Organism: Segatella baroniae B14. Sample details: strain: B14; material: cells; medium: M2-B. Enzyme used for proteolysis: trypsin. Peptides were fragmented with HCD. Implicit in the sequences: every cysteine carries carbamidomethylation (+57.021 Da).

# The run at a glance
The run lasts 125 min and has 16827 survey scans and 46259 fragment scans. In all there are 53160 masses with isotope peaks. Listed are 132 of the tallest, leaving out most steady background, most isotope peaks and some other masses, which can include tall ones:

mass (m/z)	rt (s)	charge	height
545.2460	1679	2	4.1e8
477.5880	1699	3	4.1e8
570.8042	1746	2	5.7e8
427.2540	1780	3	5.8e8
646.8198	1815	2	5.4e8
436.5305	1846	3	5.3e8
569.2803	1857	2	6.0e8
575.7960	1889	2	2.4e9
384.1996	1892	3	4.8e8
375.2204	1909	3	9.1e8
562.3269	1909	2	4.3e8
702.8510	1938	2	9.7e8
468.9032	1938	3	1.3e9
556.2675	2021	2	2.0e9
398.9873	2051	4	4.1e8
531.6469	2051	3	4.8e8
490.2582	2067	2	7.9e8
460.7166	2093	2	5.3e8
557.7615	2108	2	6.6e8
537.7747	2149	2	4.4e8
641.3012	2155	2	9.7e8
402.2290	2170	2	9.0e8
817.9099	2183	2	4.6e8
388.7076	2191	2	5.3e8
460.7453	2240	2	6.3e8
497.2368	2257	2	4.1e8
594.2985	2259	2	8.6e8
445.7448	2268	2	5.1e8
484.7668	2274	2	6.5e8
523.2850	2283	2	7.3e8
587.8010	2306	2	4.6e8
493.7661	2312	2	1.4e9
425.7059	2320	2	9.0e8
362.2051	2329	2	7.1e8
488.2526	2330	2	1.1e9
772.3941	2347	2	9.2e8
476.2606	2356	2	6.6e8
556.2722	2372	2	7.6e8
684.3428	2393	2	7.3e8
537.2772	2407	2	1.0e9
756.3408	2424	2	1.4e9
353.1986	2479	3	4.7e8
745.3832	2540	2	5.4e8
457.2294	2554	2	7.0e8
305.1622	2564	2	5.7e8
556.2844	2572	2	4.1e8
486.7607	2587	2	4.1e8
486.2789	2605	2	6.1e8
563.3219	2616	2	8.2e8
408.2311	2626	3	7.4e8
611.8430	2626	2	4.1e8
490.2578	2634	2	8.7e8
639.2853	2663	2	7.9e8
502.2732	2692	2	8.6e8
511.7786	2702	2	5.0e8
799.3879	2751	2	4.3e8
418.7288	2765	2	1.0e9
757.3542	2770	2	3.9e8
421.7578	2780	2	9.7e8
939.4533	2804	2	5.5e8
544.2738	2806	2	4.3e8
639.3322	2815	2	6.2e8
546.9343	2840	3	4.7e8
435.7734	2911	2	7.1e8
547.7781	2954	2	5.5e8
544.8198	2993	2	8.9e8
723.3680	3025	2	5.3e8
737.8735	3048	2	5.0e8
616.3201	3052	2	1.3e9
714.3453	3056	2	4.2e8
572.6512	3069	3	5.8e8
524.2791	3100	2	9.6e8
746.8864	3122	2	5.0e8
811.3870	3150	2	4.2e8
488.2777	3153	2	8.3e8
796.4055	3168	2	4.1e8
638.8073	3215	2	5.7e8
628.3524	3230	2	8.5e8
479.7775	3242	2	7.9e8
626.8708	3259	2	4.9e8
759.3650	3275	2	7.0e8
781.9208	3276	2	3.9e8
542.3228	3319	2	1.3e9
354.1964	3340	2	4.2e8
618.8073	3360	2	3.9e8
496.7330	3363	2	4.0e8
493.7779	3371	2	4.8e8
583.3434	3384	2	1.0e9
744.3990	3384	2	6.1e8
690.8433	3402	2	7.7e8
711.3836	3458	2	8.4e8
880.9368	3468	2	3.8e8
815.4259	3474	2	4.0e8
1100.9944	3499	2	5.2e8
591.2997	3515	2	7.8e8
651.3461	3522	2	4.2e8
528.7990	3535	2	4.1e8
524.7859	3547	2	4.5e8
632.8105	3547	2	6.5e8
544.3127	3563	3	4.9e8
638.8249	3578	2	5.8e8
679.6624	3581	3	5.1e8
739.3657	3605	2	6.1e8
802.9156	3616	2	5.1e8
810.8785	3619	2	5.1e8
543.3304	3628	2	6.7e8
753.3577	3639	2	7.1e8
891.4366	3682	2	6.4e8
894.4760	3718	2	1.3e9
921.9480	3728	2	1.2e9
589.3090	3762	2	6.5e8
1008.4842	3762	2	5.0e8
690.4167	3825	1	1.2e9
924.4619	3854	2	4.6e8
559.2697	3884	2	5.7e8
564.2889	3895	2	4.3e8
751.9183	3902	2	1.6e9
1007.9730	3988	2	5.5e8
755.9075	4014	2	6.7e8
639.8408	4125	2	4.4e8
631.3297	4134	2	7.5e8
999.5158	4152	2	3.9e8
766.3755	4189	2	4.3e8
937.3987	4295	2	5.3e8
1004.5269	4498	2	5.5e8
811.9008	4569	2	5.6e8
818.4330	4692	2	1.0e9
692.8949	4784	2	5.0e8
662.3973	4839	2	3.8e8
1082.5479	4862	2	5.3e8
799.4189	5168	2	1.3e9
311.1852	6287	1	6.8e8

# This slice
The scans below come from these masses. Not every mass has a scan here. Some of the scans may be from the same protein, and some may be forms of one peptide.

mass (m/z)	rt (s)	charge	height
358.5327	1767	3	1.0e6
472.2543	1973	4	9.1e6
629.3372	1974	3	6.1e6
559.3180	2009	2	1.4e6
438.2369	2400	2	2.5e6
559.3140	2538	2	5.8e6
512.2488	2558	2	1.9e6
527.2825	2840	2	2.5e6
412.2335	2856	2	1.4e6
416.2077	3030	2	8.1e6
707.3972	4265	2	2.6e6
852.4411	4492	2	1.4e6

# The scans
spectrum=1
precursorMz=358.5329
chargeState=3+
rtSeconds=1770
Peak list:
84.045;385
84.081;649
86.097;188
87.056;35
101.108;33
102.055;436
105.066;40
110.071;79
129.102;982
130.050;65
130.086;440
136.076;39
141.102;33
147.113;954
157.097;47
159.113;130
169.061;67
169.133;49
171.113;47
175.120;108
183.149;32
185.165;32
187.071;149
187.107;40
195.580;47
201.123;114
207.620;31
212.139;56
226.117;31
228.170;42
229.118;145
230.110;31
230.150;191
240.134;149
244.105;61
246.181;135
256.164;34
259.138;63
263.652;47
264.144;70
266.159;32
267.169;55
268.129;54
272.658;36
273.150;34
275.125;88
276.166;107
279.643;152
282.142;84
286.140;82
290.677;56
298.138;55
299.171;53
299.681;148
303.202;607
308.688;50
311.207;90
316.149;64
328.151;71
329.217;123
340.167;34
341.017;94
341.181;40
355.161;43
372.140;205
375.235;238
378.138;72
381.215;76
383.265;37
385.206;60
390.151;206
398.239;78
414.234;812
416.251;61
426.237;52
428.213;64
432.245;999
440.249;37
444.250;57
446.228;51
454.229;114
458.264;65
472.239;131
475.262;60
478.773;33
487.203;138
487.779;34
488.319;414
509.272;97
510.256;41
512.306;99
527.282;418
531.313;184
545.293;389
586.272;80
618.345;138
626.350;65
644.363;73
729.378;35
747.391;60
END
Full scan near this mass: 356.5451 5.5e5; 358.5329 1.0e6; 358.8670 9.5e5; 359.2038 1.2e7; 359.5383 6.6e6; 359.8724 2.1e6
Candidates:
1) HHDPVLVTR [90%]
Ions assigned:
175.120 → y1
276.166 → y2
375.235 → y3
488.319 → y4
275.125 → b2
390.151 → b3
195.580 → b3++
487.203 → b4
244.105 → b4++
586.272 → b5
259.138 → y2-NH3
372.140 → b3-H2O
341.181 → b6-H2O++
86.097 → imm L/I
110.071 → imm H
Looks chimeric with: TKVESVEGVK/3 at m/z 359.20, with y1 147.113, b2 230.150, y2 246.181, y3 303.202, b3 329.217, y4 432.245, b4 458.264, y5 531.313, b5 545.293, y6 618.345, b6 644.363, y7 747.391

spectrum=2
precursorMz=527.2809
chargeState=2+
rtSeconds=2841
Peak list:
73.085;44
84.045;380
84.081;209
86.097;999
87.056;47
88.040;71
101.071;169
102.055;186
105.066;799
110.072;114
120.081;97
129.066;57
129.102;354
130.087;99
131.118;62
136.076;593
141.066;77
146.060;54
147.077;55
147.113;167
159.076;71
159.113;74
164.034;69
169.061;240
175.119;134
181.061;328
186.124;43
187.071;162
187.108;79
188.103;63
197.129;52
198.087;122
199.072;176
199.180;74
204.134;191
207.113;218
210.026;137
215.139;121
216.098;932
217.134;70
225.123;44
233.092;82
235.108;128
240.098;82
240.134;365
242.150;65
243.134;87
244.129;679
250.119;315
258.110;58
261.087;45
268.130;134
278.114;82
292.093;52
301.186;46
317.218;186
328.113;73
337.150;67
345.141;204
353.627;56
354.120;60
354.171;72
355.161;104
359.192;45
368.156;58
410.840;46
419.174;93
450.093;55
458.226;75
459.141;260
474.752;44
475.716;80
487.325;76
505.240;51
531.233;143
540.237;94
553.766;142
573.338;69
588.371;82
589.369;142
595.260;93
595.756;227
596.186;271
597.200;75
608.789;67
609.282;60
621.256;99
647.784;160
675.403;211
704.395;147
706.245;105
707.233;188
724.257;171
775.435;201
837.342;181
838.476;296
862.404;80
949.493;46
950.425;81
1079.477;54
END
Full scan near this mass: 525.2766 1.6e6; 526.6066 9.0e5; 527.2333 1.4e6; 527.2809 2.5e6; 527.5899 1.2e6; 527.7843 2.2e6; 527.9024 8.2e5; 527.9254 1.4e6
Candidates:
1) SQYSTGLLGK [99%]
Ions assigned:
147.113 → y1
204.134 → y2
317.218 → y3
487.325 → y5
588.371 → y6
675.403 → y7
216.098 → b2
129.102 → y1-H2O
130.087 → y1-NH3
186.124 → y2-H2O
187.108 → y2-NH3
949.493 → y9-NH3
198.087 → b2-H2O
199.072 → b2-NH3
188.103 → a2
359.192 → int(STGL)
84.045 → imm Q-NH3
84.081 → imm K-NH3
86.097 → imm L/I
101.071 → imm Q
136.076 → imm Y

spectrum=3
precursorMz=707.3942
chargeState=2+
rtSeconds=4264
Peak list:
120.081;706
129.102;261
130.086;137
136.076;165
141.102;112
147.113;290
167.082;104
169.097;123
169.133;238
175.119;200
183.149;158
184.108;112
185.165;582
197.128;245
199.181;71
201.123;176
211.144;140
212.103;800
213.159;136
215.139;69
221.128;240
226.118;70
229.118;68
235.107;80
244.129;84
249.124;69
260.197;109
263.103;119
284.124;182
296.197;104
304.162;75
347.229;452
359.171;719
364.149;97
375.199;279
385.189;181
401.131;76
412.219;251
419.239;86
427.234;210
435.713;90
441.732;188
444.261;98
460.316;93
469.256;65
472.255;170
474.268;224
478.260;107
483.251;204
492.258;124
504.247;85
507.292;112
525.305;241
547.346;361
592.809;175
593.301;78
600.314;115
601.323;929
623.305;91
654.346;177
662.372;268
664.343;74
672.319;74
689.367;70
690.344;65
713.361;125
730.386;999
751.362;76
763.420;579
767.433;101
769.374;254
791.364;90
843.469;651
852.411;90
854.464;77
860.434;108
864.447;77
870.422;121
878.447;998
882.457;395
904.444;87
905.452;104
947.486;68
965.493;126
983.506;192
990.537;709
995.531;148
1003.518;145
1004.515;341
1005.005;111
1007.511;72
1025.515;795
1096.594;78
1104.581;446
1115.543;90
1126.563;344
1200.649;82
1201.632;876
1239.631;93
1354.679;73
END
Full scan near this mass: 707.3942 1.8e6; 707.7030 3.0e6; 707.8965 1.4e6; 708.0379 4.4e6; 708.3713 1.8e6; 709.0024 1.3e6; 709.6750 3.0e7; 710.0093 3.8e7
Candidates:
1) VIPNFIQQVAER [99%]
Ions assigned:
175.119 → y1
304.162 → y2
375.199 → y3
474.268 → y4
730.386 → y6
843.469 → y7
990.537 → y8
1104.581 → y9
1201.632 → y10
601.323 → y10++
213.159 → b2
713.361 → y6-NH3
592.809 → y10-NH3++
185.165 → a2
359.171 → int(PNF)
472.255 → int(IPNF)
600.314 → int(PNFIQ)
120.081 → imm F
Looks chimeric with: IPADKIEDLTFDTDSISIK/3 at m/z 707.70, with y1 147.113, b2 211.144, y2 260.197, y3 347.229, y4 460.316, b5 525.305, y5 547.346, y6 662.372, y7 763.420, b7 767.433, y8 878.447, b8 882.457, y9 1025.515, b10 1096.594, y10 1126.563, y12 1354.679

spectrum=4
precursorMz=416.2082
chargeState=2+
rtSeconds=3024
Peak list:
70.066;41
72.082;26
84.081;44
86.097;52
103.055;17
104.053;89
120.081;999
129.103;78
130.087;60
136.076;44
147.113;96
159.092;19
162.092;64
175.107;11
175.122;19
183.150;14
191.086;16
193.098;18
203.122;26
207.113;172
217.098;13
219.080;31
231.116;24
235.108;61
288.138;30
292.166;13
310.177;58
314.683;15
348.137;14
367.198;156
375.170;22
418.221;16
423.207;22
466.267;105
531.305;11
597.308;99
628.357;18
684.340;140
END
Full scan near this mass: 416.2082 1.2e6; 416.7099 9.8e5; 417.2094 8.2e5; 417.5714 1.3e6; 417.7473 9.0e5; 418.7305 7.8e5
Candidates:
1) FSMVGYK [99%]
Ions assigned:
147.113 → y1
310.177 → y2
367.198 → y3
466.267 → y4
597.308 → y5
684.340 → y6
235.108 → b2
129.103 → y1-H2O
130.087 → y1-NH3
292.166 → y2-H2O
217.098 → b2-H2O
348.137 → b3-H2O
207.113 → a2
191.086 → int(SM-CO)
203.122 → int(MV-CO)
219.080 → int(SM)
231.116 → int(MV)
288.138 → int(MVG)
375.170 → int(SMVG)
72.082 → imm V
84.081 → imm K-NH3
104.053 → imm M
120.081 → imm F
136.076 → imm Y

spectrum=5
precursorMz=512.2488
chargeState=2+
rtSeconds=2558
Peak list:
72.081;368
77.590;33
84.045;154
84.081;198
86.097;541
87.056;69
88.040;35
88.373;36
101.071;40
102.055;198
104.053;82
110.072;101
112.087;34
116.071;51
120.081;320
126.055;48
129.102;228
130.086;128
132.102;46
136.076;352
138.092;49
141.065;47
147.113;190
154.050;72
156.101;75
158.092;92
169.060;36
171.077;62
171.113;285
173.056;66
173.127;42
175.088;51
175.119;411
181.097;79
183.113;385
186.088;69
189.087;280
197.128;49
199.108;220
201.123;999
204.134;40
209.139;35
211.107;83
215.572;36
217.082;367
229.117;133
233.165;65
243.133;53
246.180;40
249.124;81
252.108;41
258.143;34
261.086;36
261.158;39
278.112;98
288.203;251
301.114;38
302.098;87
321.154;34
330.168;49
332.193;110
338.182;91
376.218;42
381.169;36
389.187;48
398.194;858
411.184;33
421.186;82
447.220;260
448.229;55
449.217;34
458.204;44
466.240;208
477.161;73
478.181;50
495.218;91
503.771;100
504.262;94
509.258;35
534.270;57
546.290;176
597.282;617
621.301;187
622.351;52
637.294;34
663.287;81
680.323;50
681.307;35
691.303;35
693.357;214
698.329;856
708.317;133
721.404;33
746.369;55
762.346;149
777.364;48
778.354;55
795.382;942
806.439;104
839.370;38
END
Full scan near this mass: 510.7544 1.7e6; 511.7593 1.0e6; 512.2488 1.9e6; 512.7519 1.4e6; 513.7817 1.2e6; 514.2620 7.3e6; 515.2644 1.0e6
Candidates: no reliable match

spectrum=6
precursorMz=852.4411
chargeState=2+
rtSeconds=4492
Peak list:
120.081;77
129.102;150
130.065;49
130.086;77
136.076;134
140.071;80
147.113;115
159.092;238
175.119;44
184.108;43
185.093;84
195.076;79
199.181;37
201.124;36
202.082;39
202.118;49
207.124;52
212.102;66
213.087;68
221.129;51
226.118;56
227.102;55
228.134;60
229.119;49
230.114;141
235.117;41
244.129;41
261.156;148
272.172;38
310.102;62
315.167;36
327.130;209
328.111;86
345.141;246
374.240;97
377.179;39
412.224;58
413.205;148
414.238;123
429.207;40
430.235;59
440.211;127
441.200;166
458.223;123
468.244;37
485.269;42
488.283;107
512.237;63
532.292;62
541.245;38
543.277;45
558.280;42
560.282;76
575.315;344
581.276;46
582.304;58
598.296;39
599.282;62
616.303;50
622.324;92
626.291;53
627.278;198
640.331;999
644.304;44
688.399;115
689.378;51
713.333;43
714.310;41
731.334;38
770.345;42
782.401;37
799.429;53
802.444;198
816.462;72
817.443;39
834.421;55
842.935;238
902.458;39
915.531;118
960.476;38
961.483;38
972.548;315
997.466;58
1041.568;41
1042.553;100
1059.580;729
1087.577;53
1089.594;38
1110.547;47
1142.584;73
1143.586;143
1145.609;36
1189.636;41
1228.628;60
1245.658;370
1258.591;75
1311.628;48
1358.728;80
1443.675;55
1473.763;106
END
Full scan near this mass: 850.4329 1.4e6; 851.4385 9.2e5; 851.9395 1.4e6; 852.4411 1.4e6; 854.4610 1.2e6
Candidates: none found
A peptide near this m/z would explain some peaks: QTDLWSGLNISNLNK/2 at m/z 851.94, with y1 147.113, b2 230.114, y2 261.156, b3 345.141, y3 374.240, b4 458.223, y4 488.283, y5 575.315, b5 644.304, y6 688.399, b6 731.334, y7 802.444, y8 915.531, y9 972.548, y10 1059.580, y11 1245.658, y13 1473.763

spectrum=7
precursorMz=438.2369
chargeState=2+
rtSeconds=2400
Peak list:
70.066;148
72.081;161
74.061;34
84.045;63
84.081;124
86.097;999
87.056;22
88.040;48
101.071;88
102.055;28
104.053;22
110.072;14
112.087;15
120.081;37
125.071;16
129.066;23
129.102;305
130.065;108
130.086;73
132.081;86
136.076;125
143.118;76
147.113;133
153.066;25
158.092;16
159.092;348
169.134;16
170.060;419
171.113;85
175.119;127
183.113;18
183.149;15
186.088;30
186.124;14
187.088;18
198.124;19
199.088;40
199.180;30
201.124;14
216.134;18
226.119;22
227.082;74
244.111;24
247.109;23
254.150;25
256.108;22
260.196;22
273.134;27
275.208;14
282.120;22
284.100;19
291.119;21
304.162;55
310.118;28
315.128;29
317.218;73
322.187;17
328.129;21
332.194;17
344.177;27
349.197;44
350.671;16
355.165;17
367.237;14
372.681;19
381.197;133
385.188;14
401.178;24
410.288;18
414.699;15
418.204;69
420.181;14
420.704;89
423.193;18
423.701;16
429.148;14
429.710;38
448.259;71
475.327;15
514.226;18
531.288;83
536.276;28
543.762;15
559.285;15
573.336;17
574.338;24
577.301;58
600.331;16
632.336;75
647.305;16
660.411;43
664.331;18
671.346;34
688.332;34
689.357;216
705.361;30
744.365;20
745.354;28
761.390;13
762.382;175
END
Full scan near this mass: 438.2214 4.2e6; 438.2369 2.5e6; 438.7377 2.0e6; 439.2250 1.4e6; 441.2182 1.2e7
Candidates:
1) LGQEMGIK [99%]
Ions assigned:
147.113 → y1
260.196 → y2
317.218 → y3
448.259 → y4
577.301 → y5
705.361 → y6
762.382 → y7
171.113 → b2
129.102 → y1-H2O
130.086 → y1-NH3
559.285 → y5-H2O
688.332 → y6-NH3
344.177 → y6-H2O++
744.365 → y7-H2O
745.354 → y7-NH3
143.118 → a2
315.128 → int(GQE)
84.045 → imm E-H2O
84.081 → imm K-NH3
86.097 → imm L/I
101.071 → imm Q
102.055 → imm E
104.053 → imm M
Looks chimeric with: LPQLM[Oxidation]EK/2 at m/z 437.74, with y3 423.193, y4 536.276, y5 664.331, y6 761.390

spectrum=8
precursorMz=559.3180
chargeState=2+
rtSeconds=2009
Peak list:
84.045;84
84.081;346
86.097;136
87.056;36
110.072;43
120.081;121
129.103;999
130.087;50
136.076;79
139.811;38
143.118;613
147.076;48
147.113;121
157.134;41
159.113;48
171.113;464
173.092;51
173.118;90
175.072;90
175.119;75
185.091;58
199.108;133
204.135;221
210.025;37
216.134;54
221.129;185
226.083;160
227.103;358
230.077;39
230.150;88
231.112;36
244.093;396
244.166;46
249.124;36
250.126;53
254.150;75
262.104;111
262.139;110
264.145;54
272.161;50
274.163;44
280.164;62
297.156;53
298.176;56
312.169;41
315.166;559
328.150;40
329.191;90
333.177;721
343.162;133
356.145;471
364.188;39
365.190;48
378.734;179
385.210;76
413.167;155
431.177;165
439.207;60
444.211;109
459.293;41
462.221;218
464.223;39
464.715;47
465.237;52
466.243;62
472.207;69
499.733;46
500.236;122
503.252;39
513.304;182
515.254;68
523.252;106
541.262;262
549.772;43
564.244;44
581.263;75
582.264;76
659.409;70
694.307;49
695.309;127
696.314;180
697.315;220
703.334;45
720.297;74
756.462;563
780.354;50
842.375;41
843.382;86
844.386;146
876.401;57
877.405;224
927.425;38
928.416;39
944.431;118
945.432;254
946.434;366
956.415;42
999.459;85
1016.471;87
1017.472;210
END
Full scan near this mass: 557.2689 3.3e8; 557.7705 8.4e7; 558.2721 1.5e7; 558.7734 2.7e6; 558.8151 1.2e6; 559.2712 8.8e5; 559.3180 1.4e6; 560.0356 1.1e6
Candidates:
1) SSSVPSISKPK selected as M+1 [90%]
Ions assigned:
147.113 → y1
244.166 → y2
459.293 → y4
659.409 → y6
756.462 → y7
378.734 → y7++
175.072 → b2
262.104 → b3
129.103 → y1-H2O
130.087 → y1-NH3
244.093 → b3-H2O
343.162 → b4-H2O
147.076 → a2
84.081 → imm K-NH3
86.097 → imm L/I

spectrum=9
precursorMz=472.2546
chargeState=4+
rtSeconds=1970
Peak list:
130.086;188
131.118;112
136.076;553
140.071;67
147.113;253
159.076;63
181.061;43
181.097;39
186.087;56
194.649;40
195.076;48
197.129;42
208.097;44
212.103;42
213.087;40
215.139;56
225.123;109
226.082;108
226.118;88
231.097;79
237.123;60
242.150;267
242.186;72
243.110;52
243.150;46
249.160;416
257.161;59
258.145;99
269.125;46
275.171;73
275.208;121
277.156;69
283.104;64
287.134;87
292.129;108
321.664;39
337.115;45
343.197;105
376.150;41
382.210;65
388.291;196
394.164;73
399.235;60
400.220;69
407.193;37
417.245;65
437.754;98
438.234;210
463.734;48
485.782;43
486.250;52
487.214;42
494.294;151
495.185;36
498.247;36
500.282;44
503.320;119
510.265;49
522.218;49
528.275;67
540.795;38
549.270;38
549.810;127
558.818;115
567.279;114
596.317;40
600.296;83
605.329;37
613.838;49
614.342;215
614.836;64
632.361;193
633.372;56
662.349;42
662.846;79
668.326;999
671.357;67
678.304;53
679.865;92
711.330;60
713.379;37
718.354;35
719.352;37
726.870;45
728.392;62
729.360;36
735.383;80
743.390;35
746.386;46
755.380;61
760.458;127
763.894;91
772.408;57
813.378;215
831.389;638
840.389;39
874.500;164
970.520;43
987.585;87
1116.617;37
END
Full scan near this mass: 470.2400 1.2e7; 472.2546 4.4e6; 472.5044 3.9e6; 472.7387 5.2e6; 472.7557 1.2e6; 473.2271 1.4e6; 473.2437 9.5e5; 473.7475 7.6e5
Candidates:
1) IQTGQNQELNKEDLKK [99%]
Ions assigned:
147.113 → y1
275.208 → y2
388.291 → y3
194.649 → y3++
503.320 → y4
632.361 → y5
760.458 → y6
874.500 → y7
437.754 → y7++
987.585 → y8
494.294 → y8++
1116.617 → y9
558.818 → y9++
679.865 → y11++
772.408 → y13++
242.150 → b2
343.197 → b3
400.220 → b4
528.275 → b5
130.086 → y1-NH3
485.782 → y8-NH3++
549.810 → y9-H2O++
613.838 → y10-H2O++
671.357 → y11-NH3++
735.383 → y12-NH3++
763.894 → y13-NH3++
225.123 → b2-NH3
382.210 → b4-H2O
510.265 → b5-H2O
500.282 → a5
269.125 → int(QTG-H2O)
287.134 → int(QTG)
487.214 → int(NKED)
Looks chimeric with: IYTEYQK/2 at m/z 472.74, with y2 275.171, b2 277.156, y3 438.234, y4 567.279, y5 668.326, y6 831.389

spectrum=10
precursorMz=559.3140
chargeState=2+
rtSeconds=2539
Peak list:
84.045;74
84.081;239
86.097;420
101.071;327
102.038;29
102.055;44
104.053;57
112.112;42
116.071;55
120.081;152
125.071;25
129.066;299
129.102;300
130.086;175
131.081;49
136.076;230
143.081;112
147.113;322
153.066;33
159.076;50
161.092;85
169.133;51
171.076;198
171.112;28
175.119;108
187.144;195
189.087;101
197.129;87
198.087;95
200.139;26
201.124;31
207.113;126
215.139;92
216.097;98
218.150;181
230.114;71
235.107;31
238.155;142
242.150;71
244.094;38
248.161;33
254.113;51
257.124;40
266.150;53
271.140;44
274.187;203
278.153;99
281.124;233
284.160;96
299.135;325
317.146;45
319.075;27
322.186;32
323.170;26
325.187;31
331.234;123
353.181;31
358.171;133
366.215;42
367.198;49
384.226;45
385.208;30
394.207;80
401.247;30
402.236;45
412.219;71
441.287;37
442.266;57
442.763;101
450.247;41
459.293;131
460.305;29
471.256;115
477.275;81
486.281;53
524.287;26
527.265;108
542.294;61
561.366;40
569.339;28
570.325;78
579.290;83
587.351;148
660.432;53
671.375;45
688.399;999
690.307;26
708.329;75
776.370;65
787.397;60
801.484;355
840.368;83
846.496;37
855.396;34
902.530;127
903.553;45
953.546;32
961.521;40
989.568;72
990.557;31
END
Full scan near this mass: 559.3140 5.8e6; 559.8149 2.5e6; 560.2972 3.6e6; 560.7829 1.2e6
Candidates:
1) GASTITQQLAK [99%]
Ions assigned:
147.113 → y1
218.150 → y2
331.234 → y3
459.293 → y4
587.351 → y5
688.399 → y6
801.484 → y7
401.247 → y7++
902.530 → y8
989.568 → y9
129.066 → b2
216.097 → b3
317.146 → b4
787.397 → b8
129.102 → y1-H2O
130.086 → y1-NH3
200.139 → y2-H2O
201.124 → y2-NH3
442.266 → y4-NH3
570.325 → y5-NH3
671.375 → y6-NH3
442.763 → y8-H2O++
486.281 → y9-H2O++
198.087 → b3-H2O
299.135 → b4-H2O
412.219 → b5-H2O
101.071 → a2
131.081 → int(AS-CO)
159.076 → int(AS)
161.092 → int(ST-CO)
171.076 → int(ST-H2O)
187.144 → int(TI-CO)
189.087 → int(ST)
197.129 → int(TI-H2O)
215.139 → int(TI)
230.114 → int(TQ)
242.150 → int(QL)
257.124 → int(QQ)
358.171 → int(TQQ)
471.256 → int(ITQQ)
84.045 → imm Q-NH3
84.081 → imm K-NH3
86.097 → imm L/I

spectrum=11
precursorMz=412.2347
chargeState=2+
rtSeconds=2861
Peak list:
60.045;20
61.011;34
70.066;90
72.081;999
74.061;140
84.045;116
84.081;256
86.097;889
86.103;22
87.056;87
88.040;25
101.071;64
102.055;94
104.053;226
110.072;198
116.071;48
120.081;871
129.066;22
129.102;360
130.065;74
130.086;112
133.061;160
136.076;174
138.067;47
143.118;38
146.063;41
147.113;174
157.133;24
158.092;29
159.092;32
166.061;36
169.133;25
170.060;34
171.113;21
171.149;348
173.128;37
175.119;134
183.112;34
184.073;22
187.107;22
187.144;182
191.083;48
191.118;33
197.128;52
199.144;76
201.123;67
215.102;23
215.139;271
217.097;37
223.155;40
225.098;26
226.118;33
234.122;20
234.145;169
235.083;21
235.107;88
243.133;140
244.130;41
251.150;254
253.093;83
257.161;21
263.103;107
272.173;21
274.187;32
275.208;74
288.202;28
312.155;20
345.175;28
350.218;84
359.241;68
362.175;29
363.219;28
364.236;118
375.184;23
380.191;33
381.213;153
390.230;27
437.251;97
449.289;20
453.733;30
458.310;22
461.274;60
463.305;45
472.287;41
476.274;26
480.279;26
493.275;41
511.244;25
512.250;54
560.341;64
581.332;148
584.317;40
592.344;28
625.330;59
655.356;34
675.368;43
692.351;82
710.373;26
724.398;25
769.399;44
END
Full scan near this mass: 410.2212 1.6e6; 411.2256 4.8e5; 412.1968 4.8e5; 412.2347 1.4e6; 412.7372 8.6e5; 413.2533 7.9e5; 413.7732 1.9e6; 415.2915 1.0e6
Candidates:
1) LETVFSK [90%]
Ions assigned:
147.113 → y1
234.145 → y2
381.213 → y3
480.279 → y4
581.332 → y5
710.373 → y6
243.133 → b2
129.102 → y1-H2O
130.086 → y1-NH3
692.351 → y6-H2O
215.139 → a2
173.128 → int(TV-CO)
183.112 → int(TV-H2O)
201.123 → int(TV)
217.097 → int(FS-H2O)
235.107 → int(FS)
60.045 → imm S
72.081 → imm V
74.061 → imm T
84.045 → imm E-H2O
84.081 → imm K-NH3
86.097 → imm L/I
102.055 → imm E
120.081 → imm F

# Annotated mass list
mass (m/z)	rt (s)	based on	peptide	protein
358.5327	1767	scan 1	HHDPVLVTR	Penicillin-binding protein 1 (D8DWV5)
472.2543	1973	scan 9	IQTGQNQELNKEDLKK	TonB-dependent receptor domain protein (D8DWA3)
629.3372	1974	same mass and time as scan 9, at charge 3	IQTGQNQELNKEDLKK	TonB-dependent receptor domain protein (D8DWA3)
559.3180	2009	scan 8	SSSVPSISKPK selected as M+1	Penicillin-binding protein 1 (D8DWV5)
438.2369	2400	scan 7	LGQEMGIK	Penicillin-binding protein 1 (D8DWV5)
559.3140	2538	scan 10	GASTITQQLAK	Penicillin-binding protein 1 (D8DWV5)
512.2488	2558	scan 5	unassigned	-
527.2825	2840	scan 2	SQYSTGLLGK	Penicillin-binding protein 1 (D8DWV5)
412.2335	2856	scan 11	LETVFSK	Penicillin-binding protein 1 (D8DWV5)
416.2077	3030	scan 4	FSMVGYK	TonB-dependent receptor domain protein (D8DWA3)
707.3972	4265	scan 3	VIPNFIQQVAER	Penicillin-binding protein 1 (D8DWV5)
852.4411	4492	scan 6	unassigned	-

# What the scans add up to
- Scans 1, 2, 3, 7, 8, 10 and 11: 7 peptides of Penicillin-binding protein 1 (ponA_2, D8DWV5, Segatella baroniae). These scans cover residues 149-159, 166-175, 195-201, 391-402, 569-576, 622-630 and 827-837 of its 851 residues.
- Scans 4 and 9: 2 peptides of TonB-dependent receptor domain protein (PBR_1931, D8DWA3, Segatella baroniae). These scans cover residues 73-79 and 114-129 of its 797 residues.